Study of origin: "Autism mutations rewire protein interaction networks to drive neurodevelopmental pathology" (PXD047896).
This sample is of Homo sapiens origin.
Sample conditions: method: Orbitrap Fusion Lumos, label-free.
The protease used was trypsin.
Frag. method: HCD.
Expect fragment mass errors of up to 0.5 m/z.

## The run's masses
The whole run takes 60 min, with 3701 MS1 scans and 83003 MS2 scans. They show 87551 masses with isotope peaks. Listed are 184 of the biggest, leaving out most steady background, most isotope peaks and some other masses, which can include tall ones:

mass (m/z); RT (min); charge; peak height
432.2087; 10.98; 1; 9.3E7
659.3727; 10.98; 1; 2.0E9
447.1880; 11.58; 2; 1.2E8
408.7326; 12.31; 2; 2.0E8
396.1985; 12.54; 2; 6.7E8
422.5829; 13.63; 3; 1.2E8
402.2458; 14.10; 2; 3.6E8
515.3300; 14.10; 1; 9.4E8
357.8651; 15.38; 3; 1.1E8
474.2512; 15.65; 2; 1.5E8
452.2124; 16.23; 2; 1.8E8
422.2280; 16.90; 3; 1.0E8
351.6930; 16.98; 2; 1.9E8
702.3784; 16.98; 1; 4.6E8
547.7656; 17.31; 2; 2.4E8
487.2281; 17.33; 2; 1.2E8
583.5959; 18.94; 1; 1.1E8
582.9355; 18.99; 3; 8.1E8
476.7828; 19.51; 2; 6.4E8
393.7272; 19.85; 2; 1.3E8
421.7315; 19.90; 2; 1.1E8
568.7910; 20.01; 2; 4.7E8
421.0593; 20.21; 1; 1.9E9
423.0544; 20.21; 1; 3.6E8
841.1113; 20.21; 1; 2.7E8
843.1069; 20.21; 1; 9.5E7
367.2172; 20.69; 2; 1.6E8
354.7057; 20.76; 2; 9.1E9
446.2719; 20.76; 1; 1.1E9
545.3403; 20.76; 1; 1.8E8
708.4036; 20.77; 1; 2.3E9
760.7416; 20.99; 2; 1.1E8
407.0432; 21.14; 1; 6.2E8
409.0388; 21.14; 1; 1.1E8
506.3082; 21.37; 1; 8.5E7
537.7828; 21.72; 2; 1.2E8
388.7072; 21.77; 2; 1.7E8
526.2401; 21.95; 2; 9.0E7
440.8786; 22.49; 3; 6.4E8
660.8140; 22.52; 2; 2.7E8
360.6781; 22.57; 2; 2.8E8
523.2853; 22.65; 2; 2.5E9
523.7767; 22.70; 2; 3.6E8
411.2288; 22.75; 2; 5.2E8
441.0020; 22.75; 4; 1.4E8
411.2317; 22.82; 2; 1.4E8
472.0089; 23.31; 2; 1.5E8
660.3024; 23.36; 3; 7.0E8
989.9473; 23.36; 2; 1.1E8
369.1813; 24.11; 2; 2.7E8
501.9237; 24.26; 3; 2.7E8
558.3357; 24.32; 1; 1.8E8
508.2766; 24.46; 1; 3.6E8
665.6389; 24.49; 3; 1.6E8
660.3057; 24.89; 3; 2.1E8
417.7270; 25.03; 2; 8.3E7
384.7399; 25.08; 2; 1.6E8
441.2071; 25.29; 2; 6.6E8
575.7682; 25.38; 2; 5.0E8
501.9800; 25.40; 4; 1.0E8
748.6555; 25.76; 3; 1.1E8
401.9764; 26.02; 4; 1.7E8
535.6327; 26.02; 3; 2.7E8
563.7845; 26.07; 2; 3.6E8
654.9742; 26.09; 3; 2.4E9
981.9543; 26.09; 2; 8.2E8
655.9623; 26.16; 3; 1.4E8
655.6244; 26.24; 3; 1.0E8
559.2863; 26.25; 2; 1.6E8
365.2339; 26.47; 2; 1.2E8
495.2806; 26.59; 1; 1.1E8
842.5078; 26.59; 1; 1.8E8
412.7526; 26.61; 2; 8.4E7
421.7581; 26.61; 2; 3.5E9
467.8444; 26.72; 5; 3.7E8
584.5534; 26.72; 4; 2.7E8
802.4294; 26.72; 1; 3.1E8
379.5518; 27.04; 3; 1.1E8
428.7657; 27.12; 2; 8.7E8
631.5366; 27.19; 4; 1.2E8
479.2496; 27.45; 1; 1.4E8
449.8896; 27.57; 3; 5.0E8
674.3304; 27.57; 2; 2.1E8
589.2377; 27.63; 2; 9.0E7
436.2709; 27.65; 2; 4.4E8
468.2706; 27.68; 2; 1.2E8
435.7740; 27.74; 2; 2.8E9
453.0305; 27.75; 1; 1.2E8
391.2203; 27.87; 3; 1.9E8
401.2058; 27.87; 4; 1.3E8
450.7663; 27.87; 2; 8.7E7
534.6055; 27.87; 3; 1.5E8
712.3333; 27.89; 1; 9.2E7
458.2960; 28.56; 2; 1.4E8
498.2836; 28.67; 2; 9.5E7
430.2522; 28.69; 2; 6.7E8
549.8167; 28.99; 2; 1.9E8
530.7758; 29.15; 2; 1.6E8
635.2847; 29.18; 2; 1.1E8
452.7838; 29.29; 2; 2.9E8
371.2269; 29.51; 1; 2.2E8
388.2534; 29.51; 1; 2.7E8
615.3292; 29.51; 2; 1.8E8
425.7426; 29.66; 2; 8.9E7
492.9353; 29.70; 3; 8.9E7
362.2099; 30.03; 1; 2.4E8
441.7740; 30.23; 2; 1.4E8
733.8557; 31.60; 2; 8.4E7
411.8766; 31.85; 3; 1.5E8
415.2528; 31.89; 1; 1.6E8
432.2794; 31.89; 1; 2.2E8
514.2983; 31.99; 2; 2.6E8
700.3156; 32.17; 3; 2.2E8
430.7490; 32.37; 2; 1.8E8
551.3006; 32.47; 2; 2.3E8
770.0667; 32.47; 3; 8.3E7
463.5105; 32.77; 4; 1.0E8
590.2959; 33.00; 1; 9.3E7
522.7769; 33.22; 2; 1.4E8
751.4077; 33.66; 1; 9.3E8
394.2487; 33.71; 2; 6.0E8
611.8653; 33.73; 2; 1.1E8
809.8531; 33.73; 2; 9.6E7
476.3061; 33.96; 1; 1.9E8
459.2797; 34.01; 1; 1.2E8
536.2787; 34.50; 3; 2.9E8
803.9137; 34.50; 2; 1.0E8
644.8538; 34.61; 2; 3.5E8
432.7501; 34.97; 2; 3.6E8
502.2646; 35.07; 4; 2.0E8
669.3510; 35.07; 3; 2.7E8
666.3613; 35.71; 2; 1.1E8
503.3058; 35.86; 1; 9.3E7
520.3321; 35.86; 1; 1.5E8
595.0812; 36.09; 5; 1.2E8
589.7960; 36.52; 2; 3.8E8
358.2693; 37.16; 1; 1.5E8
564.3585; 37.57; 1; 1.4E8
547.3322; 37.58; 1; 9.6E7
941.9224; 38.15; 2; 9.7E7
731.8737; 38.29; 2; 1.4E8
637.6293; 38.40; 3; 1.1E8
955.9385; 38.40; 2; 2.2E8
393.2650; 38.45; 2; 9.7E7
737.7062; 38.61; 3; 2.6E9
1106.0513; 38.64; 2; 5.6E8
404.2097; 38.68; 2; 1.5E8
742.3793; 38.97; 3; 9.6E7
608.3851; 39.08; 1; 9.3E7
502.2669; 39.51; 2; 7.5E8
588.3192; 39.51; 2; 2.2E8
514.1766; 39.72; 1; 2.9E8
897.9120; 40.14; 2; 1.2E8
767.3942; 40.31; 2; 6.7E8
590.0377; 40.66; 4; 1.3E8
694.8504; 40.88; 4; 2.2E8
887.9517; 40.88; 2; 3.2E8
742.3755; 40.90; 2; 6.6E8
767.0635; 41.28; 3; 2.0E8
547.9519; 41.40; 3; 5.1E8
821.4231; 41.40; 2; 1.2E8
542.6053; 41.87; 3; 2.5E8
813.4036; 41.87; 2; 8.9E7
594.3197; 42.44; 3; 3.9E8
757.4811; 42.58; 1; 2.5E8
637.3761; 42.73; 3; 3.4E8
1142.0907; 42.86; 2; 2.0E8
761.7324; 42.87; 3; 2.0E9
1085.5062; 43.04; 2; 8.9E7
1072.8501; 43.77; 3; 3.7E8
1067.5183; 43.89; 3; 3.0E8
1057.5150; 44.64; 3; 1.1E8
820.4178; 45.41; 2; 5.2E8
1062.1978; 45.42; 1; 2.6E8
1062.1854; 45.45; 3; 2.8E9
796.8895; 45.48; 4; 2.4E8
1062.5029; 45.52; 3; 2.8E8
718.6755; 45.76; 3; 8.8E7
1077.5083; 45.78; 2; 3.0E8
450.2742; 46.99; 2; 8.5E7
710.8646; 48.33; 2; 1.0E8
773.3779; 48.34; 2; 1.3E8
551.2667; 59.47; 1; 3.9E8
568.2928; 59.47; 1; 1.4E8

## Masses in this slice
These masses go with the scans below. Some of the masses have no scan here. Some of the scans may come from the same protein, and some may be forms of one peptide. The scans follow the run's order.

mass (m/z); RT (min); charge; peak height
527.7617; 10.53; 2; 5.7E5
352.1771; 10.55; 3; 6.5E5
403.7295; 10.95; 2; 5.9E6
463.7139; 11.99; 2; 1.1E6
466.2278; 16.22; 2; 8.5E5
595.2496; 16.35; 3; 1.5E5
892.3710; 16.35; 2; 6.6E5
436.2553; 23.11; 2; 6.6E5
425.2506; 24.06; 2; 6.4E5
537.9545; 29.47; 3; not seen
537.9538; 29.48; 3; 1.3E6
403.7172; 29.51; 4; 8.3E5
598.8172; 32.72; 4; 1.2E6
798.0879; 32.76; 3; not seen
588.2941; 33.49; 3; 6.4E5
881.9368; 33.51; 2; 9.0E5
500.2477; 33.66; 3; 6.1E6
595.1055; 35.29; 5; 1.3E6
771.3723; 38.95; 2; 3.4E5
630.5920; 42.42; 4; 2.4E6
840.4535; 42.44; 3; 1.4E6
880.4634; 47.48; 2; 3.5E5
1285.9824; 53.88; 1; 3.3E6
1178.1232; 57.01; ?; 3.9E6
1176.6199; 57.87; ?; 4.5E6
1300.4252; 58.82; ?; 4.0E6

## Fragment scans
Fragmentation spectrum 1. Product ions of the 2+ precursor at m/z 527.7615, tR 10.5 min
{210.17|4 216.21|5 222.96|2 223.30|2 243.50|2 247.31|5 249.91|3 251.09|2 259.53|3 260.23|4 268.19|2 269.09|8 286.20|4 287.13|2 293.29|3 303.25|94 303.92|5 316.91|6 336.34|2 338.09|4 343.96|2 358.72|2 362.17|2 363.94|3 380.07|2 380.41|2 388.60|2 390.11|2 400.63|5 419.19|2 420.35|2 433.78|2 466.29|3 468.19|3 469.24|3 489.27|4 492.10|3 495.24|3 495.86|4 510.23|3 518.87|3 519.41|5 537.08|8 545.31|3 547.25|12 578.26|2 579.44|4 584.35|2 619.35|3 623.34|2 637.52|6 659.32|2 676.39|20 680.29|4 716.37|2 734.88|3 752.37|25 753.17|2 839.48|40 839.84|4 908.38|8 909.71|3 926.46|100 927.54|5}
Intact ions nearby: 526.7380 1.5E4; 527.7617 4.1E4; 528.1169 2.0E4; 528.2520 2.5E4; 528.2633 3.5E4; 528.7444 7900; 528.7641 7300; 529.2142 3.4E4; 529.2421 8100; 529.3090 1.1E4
Explained peaks:
- b2, 216.21
- y2-NH3, 286.20
- y2, 303.25
- b3-NH3, 362.17
- y4, 547.25
- b5-H2O, 619.35
- y5-NH3, 659.32
- y5, 676.39
- b6, 752.37
- b6 M+1, 753.17
- y6, 839.48
- y7-H2O, 908.38
- y7, 926.46
- y7 M+1, 927.54
Ranking:
- KSYEEDKR, probability 99%

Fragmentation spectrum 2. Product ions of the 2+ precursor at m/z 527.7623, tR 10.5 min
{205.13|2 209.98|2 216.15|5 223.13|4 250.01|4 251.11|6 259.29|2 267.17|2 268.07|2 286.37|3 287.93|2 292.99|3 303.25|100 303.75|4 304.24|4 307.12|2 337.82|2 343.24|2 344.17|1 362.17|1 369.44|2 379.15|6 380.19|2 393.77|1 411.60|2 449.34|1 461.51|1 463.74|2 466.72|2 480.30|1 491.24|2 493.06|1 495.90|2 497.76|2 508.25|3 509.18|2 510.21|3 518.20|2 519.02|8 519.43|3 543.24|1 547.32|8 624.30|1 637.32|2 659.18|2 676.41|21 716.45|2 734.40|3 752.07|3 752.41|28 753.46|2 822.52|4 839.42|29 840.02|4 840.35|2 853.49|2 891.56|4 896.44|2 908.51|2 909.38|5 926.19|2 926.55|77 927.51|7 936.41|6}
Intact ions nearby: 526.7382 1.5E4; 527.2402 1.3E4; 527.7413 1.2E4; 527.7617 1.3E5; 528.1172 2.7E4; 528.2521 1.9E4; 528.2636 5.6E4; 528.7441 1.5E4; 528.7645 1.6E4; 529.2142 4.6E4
Same precursor as scan 1 and at about the same time. The peaks in common include that scan's b2, b6, y2, y4, y5, y6 and y7.
Explained peaks:
- b2, 216.15
- y2, 303.25
- b3, 379.15
- b3 M+1, 380.19
- b4-NH3, 491.24
- b4, 508.25
- y4, 547.32
- y5, 676.41
- b6-H2O, 734.40
- b6, 752.41
- b6 M+1, 753.46
- y6, 839.42
- y7-H2O, 908.51
- y7-NH3, 909.38
- y7, 926.55
- y7 M+1, 927.51
Ranking:
- KSYEEDKR, probability 99%

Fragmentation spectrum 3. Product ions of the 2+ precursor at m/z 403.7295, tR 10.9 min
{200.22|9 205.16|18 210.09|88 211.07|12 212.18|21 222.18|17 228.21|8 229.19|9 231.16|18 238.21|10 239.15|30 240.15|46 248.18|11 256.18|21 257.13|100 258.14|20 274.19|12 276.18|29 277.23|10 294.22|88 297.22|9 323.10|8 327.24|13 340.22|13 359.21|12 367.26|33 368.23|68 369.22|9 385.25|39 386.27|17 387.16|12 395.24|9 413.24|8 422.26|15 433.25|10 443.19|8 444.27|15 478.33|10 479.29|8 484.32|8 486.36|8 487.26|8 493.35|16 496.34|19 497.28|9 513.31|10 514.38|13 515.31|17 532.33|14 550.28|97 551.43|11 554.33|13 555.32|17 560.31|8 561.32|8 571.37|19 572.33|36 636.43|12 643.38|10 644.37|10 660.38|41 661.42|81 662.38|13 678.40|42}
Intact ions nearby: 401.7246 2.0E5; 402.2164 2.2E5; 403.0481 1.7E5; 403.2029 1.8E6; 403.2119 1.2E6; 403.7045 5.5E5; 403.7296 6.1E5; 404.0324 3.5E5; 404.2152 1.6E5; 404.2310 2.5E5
Explained peaks:
- a2, 229.19
- b2-H2O, 239.15
- b2-NH3, 240.15
- b2, 257.13
- y2, 294.22
- b3-NH3, 297.22
- b4-H2O, 367.26
- b4-NH3, 368.23
- b4-NH3 M+1, 369.22
- b4, 385.25
- y3, 422.26
- y4, 493.35
- b5, 513.31
- y5, 550.28
- y5 M+1, 551.43
- b6-NH3, 643.38
- b6, 660.38
- y6, 678.40
Ranking:
- KQGAQFK, probability 99%

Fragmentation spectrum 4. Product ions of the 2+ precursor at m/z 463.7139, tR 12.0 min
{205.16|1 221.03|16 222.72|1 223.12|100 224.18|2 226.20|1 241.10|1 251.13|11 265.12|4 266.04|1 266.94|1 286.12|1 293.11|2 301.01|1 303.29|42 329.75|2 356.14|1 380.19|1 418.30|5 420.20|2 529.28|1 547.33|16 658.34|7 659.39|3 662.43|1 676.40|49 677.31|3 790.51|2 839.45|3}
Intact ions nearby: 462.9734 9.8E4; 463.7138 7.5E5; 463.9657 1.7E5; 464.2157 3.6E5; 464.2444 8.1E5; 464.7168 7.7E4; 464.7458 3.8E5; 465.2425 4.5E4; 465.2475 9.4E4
Compared with scan 1, the neutral mass is about 128.10 Da lighter. Shared peaks include that scan's y2, y4, y5 and y6.
Explained peaks:
- a2, 223.12
- b2, 251.13
- y4-H2O++, 265.12
- y2, 303.29
- y3, 418.30
- y6++, 420.20
- y4, 547.33
- y5-H2O, 658.34
- y5, 676.40
- y5 M+1, 677.31
- y6, 839.45
Ranking:
- SYEEDKR, probability 99%

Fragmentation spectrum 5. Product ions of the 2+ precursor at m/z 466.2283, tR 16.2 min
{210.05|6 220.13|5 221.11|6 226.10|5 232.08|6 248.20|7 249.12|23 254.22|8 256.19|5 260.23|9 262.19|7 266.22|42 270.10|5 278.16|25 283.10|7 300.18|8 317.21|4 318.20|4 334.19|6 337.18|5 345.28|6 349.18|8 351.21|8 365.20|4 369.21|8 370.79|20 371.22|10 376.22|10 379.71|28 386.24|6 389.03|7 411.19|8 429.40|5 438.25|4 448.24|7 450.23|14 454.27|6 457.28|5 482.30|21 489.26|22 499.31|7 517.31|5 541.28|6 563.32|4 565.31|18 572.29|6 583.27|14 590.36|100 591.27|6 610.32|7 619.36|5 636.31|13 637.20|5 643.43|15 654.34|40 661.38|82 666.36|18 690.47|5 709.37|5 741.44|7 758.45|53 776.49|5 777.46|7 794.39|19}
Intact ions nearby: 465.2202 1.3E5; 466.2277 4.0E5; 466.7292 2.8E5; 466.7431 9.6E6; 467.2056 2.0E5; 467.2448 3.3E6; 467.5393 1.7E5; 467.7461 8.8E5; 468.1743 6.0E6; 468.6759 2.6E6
Explained peaks:
- b2-H2O, 248.20
- b2-NH3, 249.12
- y2-H2O, 260.23
- b2, 266.22
- y2, 278.16
- y3, 349.18
- b3-H2O, 351.21
- b3, 369.21
- y4, 450.23
- a4, 454.27
- b4, 482.30
- y5, 563.32
- b5-H2O, 565.31
- b5, 583.27
- b6-H2O, 636.31
- b6-H2O M+1, 637.20
- b6, 654.34
- y6, 666.36
- y7-H2O, 776.49
- y7-NH3, 777.46
- y7, 794.39
Ranking:
- HQCITAMK, probability 99%

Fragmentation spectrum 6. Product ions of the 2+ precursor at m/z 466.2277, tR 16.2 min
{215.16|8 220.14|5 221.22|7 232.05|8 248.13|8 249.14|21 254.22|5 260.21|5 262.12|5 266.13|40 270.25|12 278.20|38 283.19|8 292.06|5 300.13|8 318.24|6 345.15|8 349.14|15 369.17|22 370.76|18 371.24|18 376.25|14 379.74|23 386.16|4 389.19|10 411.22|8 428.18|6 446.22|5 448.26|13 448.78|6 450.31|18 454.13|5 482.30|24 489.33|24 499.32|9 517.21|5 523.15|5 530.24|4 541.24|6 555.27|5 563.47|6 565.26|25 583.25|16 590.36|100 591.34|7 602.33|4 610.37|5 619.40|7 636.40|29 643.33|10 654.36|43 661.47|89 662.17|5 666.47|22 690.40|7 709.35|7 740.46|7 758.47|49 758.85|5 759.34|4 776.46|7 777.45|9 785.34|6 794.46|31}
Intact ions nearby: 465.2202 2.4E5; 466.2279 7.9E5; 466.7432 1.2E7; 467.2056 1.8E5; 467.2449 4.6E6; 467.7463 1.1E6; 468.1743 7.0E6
Same precursor as scan 5 and at about the same time. Shared peaks include scan 5's b5, b6, y2, y3, y4, y5, y6 and y7.
Explained peaks:
- b2-H2O, 248.13
- b2-NH3, 249.14
- y2-H2O, 260.21
- b2, 266.13
- y2, 278.20
- y3, 349.14
- b3, 369.17
- y4, 450.31
- b4, 482.30
- a5, 555.27
- y5, 563.47
- b5-H2O, 565.26
- b5, 583.25
- b6-H2O, 636.40
- b6, 654.36
- y6, 666.47
- y7-H2O, 776.46
- y7-NH3, 777.45
- b7, 785.34
- y7, 794.46
Ranking:
- HQCITAMK, probability 99%

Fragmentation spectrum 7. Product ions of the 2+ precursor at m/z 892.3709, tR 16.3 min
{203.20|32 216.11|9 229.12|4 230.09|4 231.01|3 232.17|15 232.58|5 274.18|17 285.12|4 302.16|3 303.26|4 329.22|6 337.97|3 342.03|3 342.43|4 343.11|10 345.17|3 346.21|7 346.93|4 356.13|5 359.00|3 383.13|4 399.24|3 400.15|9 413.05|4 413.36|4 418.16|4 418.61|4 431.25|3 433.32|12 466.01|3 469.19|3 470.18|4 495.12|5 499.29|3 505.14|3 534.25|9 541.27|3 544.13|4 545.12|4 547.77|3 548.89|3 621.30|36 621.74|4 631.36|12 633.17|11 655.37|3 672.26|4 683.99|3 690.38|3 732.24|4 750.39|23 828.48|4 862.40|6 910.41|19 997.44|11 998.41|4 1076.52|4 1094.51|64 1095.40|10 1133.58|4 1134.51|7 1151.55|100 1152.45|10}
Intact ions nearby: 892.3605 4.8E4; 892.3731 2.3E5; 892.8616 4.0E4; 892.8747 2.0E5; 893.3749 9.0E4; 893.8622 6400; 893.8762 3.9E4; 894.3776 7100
Explained peaks:
- b2, 203.20
- y2, 232.17
- b3, 274.18
- y3-NH3, 329.22
- b4-H2O, 343.11
- y3, 346.21
- b5-H2O, 400.15
- b5, 418.16
- y4, 433.32
- y9++, 499.29
- b6, 505.14
- y5, 534.25
- y10++, 547.77
- y6, 621.30
- y12-H2O++, 631.36
- b7, 633.17
- b8-H2O, 672.26
- b8, 690.38
- y7, 750.39
- y8, 910.41
- y9, 997.44
- y9 M+1, 998.41
- y10-H2O, 1076.52
- y10, 1094.51
- y10 M+1, 1095.40
- y11-H2O, 1133.58
- y11-NH3, 1134.51
- y11, 1151.55
- y11 M+1, 1152.45
Ranking:
- MAASGSQGPSC[Carbamidomethyl]ESTSNGR, probability 99%

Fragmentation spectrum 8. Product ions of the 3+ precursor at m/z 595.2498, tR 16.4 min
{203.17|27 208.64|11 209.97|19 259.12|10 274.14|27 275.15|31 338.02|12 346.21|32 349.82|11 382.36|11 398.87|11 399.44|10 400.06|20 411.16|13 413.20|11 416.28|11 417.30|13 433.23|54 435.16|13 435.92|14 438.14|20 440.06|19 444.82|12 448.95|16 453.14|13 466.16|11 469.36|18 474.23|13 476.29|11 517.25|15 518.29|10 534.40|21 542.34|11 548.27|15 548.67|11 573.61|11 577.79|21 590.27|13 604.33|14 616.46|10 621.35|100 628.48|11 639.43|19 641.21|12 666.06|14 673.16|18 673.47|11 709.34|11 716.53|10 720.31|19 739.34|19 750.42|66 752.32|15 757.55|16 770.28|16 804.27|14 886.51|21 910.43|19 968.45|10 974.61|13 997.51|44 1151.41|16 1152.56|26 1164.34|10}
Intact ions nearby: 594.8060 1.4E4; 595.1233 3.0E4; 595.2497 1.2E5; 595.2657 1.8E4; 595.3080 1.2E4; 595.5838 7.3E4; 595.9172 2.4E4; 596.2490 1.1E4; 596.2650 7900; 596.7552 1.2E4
Same neutral mass as scan 7, in a different charge state and at about the same time. The peaks in common include scan 7's b3, y3, y4, y5, y6, y7, y8 and y9.
Explained peaks:
- b2, 203.17
- b3, 274.14
- y3, 346.21
- y4-NH3, 416.28
- y4, 433.23
- y5-NH3, 517.25
- y5, 534.40
- y6-NH3, 604.33
- y6, 621.35
- y7, 750.42
- y8, 910.43
- y9, 997.51
Ranking:
- MAASGSQGPSC[Carbamidomethyl]ESTSNGR, probability 99%

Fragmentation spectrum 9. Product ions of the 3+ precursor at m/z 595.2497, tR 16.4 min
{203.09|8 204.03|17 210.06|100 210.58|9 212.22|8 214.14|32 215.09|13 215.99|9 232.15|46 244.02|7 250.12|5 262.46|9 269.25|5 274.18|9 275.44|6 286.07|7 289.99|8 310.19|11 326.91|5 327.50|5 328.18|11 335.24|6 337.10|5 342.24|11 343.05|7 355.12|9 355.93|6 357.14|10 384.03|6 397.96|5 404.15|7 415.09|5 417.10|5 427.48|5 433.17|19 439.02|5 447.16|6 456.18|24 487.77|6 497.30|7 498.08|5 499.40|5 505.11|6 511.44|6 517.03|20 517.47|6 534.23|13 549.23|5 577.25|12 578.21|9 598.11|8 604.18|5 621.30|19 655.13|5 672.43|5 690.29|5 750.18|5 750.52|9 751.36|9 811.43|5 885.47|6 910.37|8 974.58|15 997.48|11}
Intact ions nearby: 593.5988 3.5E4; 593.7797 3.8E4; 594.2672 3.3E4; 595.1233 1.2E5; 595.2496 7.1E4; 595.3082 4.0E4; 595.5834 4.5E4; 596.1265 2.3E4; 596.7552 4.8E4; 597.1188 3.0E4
The same neutral mass as scan 7, at another charge and at about the same time. Recurring here: scan 7's b8, y2, y4, y5, y6, y8, y9 and y9++.
Explained peaks:
- b2, 203.09
- b5++, 210.06
- y2-H2O, 214.14
- y2, 232.15
- b3, 274.18
- y3-H2O, 328.18
- y4, 433.17
- y9++, 499.40
- y5, 534.23
- y6, 621.30
- b8, 690.29
- y8, 910.37
- y9, 997.48
Ranking:
- MAASGSQGPSC[Carbamidomethyl]ESTSNGR, probability 99%

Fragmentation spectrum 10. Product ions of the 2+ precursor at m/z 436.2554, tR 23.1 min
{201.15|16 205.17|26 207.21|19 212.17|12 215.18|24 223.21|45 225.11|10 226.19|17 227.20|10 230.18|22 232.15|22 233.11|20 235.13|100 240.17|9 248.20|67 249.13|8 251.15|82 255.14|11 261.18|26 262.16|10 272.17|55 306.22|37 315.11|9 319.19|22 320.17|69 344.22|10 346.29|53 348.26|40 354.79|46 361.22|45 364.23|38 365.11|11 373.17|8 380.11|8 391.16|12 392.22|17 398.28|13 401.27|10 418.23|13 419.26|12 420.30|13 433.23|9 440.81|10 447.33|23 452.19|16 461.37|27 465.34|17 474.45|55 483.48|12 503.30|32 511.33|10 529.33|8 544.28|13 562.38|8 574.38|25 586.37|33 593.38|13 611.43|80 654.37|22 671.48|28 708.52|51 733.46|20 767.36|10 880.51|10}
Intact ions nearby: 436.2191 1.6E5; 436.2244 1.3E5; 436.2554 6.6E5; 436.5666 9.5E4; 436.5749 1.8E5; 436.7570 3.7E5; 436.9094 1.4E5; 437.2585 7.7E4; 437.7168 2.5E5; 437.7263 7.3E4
Explained peaks:
- y2-H2O, 230.18
- y2, 248.20
- b2, 261.18
- y5++, 306.22
- y3-NH3, 344.22
- y6++, 354.79
- y3, 361.22
- b3, 398.28
- y4, 474.45
- b4, 511.33
- y5-H2O, 593.38
- y5, 611.43
- y6, 708.52
Ranking:
- YPHLITK, probability 99%

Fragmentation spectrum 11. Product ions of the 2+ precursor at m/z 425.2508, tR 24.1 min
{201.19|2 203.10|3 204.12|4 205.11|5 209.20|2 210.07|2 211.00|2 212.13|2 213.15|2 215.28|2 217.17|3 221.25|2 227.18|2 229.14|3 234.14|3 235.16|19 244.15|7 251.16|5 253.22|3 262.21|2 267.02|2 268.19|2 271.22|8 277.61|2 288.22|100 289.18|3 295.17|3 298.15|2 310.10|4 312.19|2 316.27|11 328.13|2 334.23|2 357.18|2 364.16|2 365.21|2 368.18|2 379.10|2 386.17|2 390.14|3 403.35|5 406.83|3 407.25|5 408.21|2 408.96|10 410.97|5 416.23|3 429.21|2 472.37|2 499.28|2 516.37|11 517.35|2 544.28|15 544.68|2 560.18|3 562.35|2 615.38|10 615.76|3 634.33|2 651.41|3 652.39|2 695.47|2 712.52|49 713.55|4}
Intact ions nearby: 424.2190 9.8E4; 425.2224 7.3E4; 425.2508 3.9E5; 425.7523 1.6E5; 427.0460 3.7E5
Explained peaks:
- b2-H2O, 217.17
- b2, 235.16
- y2-NH3, 271.22
- y2, 288.22
- b3-H2O, 316.27
- y3, 403.35
- y4, 516.37
- y4 M+1, 517.35
- b5-H2O, 544.28
- y5, 615.38
- y6, 712.52
- y6 M+1, 713.55
Ranking:
- HPVLDLR, probability 99%

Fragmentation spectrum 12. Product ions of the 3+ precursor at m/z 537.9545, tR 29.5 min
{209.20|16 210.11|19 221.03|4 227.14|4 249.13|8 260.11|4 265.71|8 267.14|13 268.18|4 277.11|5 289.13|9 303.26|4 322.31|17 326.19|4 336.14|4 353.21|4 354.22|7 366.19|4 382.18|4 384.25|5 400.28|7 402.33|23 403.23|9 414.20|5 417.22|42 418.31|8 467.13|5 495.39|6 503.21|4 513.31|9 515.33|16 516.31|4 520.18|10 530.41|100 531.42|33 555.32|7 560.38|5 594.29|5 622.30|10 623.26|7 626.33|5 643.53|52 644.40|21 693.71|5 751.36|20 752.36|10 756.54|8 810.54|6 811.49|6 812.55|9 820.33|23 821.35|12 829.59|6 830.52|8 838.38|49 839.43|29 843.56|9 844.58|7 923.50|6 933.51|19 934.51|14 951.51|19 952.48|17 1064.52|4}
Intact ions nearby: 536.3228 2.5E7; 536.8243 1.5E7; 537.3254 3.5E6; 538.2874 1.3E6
Explained peaks:
- b2-H2O or y3++, 209.20
- b2, 227.14
- y4++, 265.71
- y2, 303.26
- y5++, 322.31
- y3-NH3, 400.28
- y3, 417.22
- y3 M+1, 418.31
- b4, 503.21
- y4-NH3, 513.31
- y4, 530.41
- y4 M+1, 531.42
- y9++, 555.32
- b5-H2O, 622.30
- y5, 643.53
- y5 M+1, 644.40
- y11++, 693.71
- b6-H2O, 751.36
- b6-H2O M+1, 752.36
- y6, 756.54
- b7-H2O, 838.38
- b7-H2O M+1, 839.43
- y7, 843.56
- b8-H2O, 951.51
- b9-H2O, 1064.52
Ranking:
- EPFEHESLLLNRK, probability 99%

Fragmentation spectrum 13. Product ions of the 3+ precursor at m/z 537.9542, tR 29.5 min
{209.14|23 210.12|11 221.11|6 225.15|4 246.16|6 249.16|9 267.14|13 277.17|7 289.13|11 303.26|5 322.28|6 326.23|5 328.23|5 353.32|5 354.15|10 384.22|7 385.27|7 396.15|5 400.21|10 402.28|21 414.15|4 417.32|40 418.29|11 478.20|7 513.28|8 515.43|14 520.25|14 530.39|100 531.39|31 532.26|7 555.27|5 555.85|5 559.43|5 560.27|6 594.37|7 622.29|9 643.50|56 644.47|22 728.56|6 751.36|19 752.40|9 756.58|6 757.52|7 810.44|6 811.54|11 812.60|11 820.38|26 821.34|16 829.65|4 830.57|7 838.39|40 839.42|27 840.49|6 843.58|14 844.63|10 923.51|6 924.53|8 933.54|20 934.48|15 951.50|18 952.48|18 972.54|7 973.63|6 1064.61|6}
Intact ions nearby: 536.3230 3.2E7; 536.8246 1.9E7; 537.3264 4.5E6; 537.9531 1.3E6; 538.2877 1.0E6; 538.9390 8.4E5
The same precursor as scan 12 and at about the same time. The peaks in common include scan 12's y2, y3, y4, y5, y5++, y6, y7 and y9++.
Explained peaks:
- b2-H2O or y3++, 209.14
- y2, 303.26
- y5++, 322.28
- y3-NH3, 400.21
- y3, 417.32
- y3 M+1, 418.29
- y4, 530.39
- y4 M+1, 531.39
- y9++, 555.27
- b5-H2O, 622.29
- y5, 643.50
- y5 M+1, 644.47
- b6-H2O, 751.36
- b6-H2O M+1, 752.40
- y6, 756.58
- b7-H2O, 838.39
- b7-H2O M+1, 839.42
- y7, 843.58
- b8-H2O, 951.50
- y8, 972.54
- b9-H2O, 1064.61
Ranking:
- EPFEHESLLLNRK, probability 99%

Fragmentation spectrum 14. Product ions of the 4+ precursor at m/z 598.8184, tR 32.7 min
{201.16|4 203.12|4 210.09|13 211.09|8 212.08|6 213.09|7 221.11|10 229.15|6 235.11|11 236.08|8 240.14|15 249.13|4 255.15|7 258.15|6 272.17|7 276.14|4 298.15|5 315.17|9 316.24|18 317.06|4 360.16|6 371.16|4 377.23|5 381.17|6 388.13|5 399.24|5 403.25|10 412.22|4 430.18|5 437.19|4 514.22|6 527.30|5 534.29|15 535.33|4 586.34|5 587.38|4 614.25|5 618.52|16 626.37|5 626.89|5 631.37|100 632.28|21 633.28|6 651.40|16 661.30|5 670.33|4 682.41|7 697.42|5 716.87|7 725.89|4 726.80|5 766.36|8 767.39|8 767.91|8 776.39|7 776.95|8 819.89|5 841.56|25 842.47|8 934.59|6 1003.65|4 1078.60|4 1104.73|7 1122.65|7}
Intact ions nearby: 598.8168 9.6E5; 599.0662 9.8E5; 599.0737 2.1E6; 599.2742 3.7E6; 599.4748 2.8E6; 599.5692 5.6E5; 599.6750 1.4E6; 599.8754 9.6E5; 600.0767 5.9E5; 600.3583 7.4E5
Explained peaks:
- y2, 272.17
- y5++, 316.24
- y3, 403.25
- b4-H2O, 412.22
- b4, 430.18
- b5, 527.30
- y4, 534.29
- y4 M+1, 535.33
- b12++, 618.52
- b6, 626.37
- y5, 631.37
- y5 M+1, 632.28
- b13++, 682.41
- b7, 697.42
- b14++, 725.89
- b8-H2O, 766.36
- y7, 841.56
- y7 M+1, 842.47
Ranking:
- GDEKPVASVRPVQSTPIPMMPR, probability 99%

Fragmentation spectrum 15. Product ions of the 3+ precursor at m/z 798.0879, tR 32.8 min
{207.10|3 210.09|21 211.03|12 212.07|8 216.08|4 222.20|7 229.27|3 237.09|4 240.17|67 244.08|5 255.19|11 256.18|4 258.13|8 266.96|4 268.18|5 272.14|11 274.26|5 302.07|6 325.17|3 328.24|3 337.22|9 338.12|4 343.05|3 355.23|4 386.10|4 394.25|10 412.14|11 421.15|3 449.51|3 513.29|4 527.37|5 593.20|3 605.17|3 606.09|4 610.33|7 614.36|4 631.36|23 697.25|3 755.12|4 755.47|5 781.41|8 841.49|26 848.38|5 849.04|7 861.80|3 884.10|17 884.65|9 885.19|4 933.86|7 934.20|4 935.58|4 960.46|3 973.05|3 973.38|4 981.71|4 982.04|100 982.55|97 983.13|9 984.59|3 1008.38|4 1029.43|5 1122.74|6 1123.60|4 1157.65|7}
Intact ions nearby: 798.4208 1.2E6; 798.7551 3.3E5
Same neutral mass as scan 14, in a different charge state and at about the same time. Recurring here: that scan's b5, y2, y5 and y7.
Explained peaks:
- y2-NH3, 255.19
- y2, 272.14
- b3, 302.07
- b4-H2O, 412.14
- b5, 527.37
- y5-NH3, 614.36
- y5, 631.36
- y13++, 755.47
- y7, 841.49
- y16++, 884.10
- y18++, 982.04
- y10, 1157.65
Ranking:
- GDEKPVASVRPVQSTPIPMMPR, probability 99%

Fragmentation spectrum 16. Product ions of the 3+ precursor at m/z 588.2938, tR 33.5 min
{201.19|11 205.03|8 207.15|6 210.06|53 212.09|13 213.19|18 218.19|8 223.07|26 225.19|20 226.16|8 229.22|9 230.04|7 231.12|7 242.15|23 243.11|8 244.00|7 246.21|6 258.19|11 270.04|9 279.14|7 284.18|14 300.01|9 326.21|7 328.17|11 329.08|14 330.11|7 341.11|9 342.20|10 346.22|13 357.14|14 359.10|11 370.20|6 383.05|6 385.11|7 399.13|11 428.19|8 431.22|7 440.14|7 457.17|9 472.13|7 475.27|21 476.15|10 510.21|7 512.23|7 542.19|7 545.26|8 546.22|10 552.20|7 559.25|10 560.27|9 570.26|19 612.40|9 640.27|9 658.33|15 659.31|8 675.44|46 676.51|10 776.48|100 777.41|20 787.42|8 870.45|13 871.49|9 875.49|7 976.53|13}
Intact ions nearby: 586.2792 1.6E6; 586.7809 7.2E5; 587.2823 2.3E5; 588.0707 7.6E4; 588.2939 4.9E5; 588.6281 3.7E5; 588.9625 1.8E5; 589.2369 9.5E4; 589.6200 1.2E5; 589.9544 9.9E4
Explained peaks:
- y2, 218.19
- b2, 242.15
- y3-H2O, 328.17
- y3, 346.22
- b3, 357.14
- b4, 472.13
- y4, 475.27
- b5-NH3, 542.19
- b5, 559.25
- b6-H2O, 640.27
- b6, 658.33
- b6 M+1, 659.31
- y6, 675.44
- y6 M+1, 676.51
- y7, 776.48
- y7 M+1, 777.41
- b7, 787.42
- y8, 875.49
- y9, 976.53
Ranking:
- LQDDSVETVTSIEQAK, probability 99%

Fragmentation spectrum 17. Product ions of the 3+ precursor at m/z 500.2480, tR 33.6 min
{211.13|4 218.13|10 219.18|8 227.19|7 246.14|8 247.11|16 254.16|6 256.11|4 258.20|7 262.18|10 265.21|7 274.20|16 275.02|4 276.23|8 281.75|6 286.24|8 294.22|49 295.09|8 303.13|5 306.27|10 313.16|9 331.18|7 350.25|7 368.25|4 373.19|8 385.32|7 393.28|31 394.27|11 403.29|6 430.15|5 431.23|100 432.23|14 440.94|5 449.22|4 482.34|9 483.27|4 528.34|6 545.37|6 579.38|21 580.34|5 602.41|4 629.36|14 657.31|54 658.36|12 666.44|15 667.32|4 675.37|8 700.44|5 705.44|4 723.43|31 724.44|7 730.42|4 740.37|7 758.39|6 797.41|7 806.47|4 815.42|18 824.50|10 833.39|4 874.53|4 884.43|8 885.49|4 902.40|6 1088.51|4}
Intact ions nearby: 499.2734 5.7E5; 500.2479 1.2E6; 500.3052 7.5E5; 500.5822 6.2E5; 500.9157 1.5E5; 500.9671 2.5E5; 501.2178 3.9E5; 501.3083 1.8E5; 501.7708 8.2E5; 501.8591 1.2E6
Explained peaks:
- a2, 265.21
- y2-H2O, 276.23
- y2, 294.22
- y3, 393.28
- y3 M+1, 394.27
- b3-H2O, 431.23
- b3, 449.22
- b4-H2O, 528.34
- y4, 579.38
- y4 M+1, 580.34
- b5-H2O, 657.31
- y5, 666.44
- y5 M+1, 667.32
- b5, 675.37
- y6-H2O, 705.44
- y6, 723.43
- y6 M+1, 724.44
- b6-H2O, 758.39
- y7-H2O, 806.47
- b7-H2O, 815.42
- y7, 824.50
- b7, 833.39
- b8-H2O, 902.40
- b9-H2O, 1088.51
Ranking:
- EYRPETGSWVFK, probability 99%

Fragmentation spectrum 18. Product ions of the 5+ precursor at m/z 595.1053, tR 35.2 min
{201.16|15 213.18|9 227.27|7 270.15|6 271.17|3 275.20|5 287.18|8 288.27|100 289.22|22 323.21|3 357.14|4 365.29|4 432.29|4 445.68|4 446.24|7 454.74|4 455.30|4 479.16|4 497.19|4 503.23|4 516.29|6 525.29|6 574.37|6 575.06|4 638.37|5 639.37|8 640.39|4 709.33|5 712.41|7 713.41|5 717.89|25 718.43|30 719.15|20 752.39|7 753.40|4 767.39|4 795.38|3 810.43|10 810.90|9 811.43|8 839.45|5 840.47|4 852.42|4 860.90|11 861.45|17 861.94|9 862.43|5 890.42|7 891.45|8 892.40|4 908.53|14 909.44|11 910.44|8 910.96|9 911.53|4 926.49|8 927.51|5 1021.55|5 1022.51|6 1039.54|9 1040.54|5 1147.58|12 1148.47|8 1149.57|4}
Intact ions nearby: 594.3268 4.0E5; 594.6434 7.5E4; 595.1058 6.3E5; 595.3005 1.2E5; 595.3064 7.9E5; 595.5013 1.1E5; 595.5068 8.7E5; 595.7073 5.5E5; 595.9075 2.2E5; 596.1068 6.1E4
Against scan 11, this peptide measures about 2122.00 Da heavier. The peaks in common include scan 11's y2, y4 and y6.
Explained peaks:
- y2, 288.27
- b4, 365.29
- y4, 516.29
- b5, 525.29
- b6, 638.37
- y6, 712.41
- y12++, 717.89
- b7, 752.39
- b7 M+1, 753.40
- y14++, 810.43
- b8, 839.45
- y15++, 860.90
- b9-H2O, 908.53
- y16++, 910.96
- b9 or b18++, 926.49
- b10-H2O, 1021.55
- b10-NH3, 1022.51
- b10, 1039.54
- b10 M+1, 1040.54
Ranking:
- LGGHC[Carbamidomethyl]LNSSLLVTGQPC[Carbamidomethyl]GDRHPVLDLR, probability 99%

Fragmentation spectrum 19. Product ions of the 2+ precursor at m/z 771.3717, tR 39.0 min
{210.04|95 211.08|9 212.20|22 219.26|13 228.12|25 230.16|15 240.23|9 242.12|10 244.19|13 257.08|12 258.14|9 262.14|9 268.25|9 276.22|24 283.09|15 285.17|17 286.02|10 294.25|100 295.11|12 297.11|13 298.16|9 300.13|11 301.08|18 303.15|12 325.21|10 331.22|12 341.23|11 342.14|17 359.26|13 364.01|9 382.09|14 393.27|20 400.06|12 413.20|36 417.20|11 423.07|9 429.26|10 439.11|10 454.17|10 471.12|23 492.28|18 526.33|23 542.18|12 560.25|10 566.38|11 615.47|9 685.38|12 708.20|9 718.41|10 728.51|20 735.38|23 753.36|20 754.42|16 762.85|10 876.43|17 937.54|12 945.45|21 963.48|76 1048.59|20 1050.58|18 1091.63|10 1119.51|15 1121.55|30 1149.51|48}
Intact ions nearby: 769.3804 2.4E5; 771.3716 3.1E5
Against scan 17, the neutral mass is about 43.01 Da heavier. Shared peaks include scan 17's y2 and y3. Moved by the same mass: that scan's b3 to 492.28, b5 to 718.41, b7 to 876.43.
Explained peaks:
- y2-H2O, 276.22
- y2, 294.25
- y3, 393.27
- y7++, 413.20
- b3, 492.28
- y11++, 685.38
- b5, 718.41
- b7, 876.43
- b8-H2O, 945.45
- b8, 963.48
- y9, 1050.58
- b9, 1149.51
Ranking:
- [Carbamyl]-EYRPETGSWVFK, probability 85%

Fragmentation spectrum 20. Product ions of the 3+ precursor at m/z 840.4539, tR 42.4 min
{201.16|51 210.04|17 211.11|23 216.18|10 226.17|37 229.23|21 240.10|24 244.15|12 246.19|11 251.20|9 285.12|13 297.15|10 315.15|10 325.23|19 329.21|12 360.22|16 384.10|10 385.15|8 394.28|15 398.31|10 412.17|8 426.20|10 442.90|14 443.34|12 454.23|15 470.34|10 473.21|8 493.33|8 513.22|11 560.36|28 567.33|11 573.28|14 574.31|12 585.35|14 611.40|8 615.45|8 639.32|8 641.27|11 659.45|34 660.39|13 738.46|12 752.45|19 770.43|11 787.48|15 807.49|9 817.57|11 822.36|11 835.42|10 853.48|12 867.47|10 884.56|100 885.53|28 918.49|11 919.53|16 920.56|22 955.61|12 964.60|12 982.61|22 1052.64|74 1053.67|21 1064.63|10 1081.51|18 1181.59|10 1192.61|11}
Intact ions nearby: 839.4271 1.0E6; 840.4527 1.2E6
Explained peaks:
- a2, 201.16
- b2-H2O, 211.11
- b2 or y2-NH3, 229.23
- y2, 246.19
- y3, 360.22
- y7++, 394.28
- y8++, 442.90
- b4-H2O, 454.23
- y4, 473.21
- y5, 560.36
- b5-H2O, 567.33
- b5, 585.35
- y6, 659.45
- y6 M+1, 660.39
- y7-NH3, 770.43
- y7, 787.48
- a7, 807.49
- b7, 835.42
- y8, 884.56
- y8 M+1, 885.53
- y9, 955.61
- b8, 982.61
- y10, 1052.64
- y10 M+1, 1053.67
- b9 or y19++, 1081.51
- y11, 1181.59
- b10-H2O, 1192.61
Ranking:
- EVENLLHFVEKEPAPQVSLNVK, probability 99%

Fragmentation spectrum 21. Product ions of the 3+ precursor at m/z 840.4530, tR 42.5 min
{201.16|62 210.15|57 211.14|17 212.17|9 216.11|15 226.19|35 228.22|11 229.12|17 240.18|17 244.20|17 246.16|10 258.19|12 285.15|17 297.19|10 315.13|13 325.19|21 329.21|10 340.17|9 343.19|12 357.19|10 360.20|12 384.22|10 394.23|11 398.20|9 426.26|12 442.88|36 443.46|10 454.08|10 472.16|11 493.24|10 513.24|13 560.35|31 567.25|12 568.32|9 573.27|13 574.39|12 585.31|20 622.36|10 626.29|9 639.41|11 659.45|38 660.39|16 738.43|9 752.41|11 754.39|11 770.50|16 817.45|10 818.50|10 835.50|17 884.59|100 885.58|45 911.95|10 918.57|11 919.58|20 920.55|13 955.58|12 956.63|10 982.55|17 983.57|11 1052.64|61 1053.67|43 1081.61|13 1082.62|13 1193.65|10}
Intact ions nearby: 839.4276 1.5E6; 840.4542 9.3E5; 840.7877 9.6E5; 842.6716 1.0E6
Same precursor as scan 20 and at about the same time. Recurring here: scan 20's y3, y5, y6, y7++, y8, y8++, y9 and y10.
Explained peaks:
- a2, 201.16
- y2-H2O, 228.22
- b2, 229.12
- y2, 246.16
- b3-H2O, 340.17
- y3-NH3, 343.19
- y3, 360.20
- y7++, 394.23
- y8++, 442.88
- b4, 472.16
- y5, 560.35
- b5, 585.31
- y6, 659.45
- y6 M+1, 660.39
- y7-NH3, 770.50
- b7-H2O, 817.45
- b7, 835.50
- y8, 884.59
- y8 M+1, 885.58
- y9, 955.58
- b8, 982.55
- b8 M+1, 983.57
- y10, 1052.64
- y10 M+1, 1053.67
- b9 or y19++, 1081.61
- b10-NH3, 1193.65
Ranking:
- EVENLLHFVEKEPAPQVSLNVK, probability 99%

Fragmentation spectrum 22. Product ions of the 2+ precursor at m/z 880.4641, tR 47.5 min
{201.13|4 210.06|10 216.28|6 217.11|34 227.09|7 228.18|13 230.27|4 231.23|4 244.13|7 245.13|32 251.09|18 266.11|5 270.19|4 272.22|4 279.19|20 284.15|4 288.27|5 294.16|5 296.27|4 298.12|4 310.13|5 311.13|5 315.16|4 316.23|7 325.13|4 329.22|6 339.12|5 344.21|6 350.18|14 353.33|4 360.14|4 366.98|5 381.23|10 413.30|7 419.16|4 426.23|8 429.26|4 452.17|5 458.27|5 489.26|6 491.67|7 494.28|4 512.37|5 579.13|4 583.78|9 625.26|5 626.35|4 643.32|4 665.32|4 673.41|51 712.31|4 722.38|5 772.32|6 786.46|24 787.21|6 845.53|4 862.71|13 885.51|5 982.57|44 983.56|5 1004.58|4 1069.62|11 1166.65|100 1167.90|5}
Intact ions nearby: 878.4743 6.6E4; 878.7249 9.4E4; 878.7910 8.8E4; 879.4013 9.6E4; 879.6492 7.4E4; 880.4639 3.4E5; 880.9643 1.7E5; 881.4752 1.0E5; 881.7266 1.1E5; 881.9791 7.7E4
Explained peaks:
- y2-H2O, 244.13
- y2-NH3, 245.13
- a2, 251.09
- b2, 279.19
- b3, 350.18
- a4, 419.16
- b4-H2O, 429.26
- y4, 489.26
- y11++, 583.78
- y6, 673.41
- y7, 786.46
- y8, 885.51
- y9, 982.57
- y9 M+1, 983.56
- y10, 1069.62
- y11, 1166.65
Ranking:
- MFAPFPSPVLPSNLSR, probability 99%

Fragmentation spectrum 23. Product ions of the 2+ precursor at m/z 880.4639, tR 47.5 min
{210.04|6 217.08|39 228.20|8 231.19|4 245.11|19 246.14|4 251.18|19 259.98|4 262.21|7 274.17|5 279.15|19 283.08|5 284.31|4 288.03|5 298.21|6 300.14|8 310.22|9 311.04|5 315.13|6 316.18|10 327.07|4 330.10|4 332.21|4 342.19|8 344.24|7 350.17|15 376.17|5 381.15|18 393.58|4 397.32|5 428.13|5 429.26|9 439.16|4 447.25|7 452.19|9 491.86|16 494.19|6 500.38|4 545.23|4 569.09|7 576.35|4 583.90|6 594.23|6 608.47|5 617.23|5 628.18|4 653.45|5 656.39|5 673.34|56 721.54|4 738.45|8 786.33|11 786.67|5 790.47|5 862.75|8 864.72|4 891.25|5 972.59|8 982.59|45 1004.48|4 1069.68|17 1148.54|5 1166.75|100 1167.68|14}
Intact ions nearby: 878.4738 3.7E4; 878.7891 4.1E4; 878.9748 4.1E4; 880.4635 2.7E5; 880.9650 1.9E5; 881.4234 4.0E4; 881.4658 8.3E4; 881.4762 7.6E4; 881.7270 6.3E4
Same precursor as scan 22 and at about the same time. The peaks in common include that scan's b2, b3, y6, y7, y9, y10, y11 and y11++.
Explained peaks:
- y2-NH3, 245.11
- a2, 251.18
- y2, 262.21
- b2, 279.15
- b3-H2O, 332.21
- b3, 350.17
- b4-H2O, 429.26
- b4, 447.25
- y9++, 491.86
- y11++, 583.90
- b5, 594.23
- y6-NH3, 656.39
- y6, 673.34
- y7, 786.33
- y9, 982.59
- y10, 1069.68
- y11, 1166.75
- y11 M+1, 1167.68
Ranking:
- MFAPFPSPVLPSNLSR, probability 99%

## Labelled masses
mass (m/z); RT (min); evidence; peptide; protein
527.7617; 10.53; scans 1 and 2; KSYEEDKR; RAD54L2
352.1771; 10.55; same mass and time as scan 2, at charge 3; KSYEEDKR; RAD54L2
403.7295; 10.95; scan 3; KQGAQFK; NUP98
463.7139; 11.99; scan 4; SYEEDKR; RAD54L2
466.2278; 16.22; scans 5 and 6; HQCITAMK; NUP98
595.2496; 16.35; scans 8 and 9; MAASGSQGPSC[Carbamidomethyl]ESTSNGR; RAD54L2
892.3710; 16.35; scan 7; MAASGSQGPSC[Carbamidomethyl]ESTSNGR; RAD54L2
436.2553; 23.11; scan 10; YPHLITK; RAD54L2
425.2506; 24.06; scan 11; HPVLDLR; RAD54L2 (or a close relative)
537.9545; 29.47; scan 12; EPFEHESLLLNRK; RAD54L2
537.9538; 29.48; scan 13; EPFEHESLLLNRK; RAD54L2
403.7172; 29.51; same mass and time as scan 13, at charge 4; EPFEHESLLLNRK; RAD54L2
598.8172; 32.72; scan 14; GDEKPVASVRPVQSTPIPMMPR; RAD54L2
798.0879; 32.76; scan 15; GDEKPVASVRPVQSTPIPMMPR; RAD54L2
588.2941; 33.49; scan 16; LQDDSVETVTSIEQAK; FNTB
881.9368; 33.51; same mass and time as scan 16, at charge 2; LQDDSVETVTSIEQAK; FNTB
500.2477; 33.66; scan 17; EYRPETGSWVFK; NUP98
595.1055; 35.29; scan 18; LGGHC[Carbamidomethyl]LNSSLLVTGQPC[Carbamidomethyl]GDRHPVLDLR; RAD54L2
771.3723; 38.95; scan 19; [Carbamyl]-EYRPETGSWVFK; NUP98
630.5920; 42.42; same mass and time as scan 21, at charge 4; EVENLLHFVEKEPAPQVSLNVK; RAD54L2
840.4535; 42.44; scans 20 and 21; EVENLLHFVEKEPAPQVSLNVK; RAD54L2
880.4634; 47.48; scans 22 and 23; MFAPFPSPVLPSNLSR; RAD54L2
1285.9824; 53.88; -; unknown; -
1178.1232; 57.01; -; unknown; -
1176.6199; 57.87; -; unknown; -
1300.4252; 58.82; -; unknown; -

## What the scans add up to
- Scans 1, 2, 4, 7, 8, 9, 10, 11, 12, 13, 14, 15, 18, 20, 21, 22 and 23: 10 peptides of Helicase ARIP4 (RAD54L2, Q9Y4B4). These scans cover residues 902-923, 937-956, 970-977, 1015-1036, 1133-1150, 1226-1252 and 1396-1411 of its 1467 residues. 1 of the peptides could also come from a close relative.
- Scans 3, 5, 6, 17 and 19: 3 peptides of Nuclear pore complex protein Nup98-Nup96 (NUP98, P52948). These scans cover residues 186-193 and 858-876 of its 1817 residues.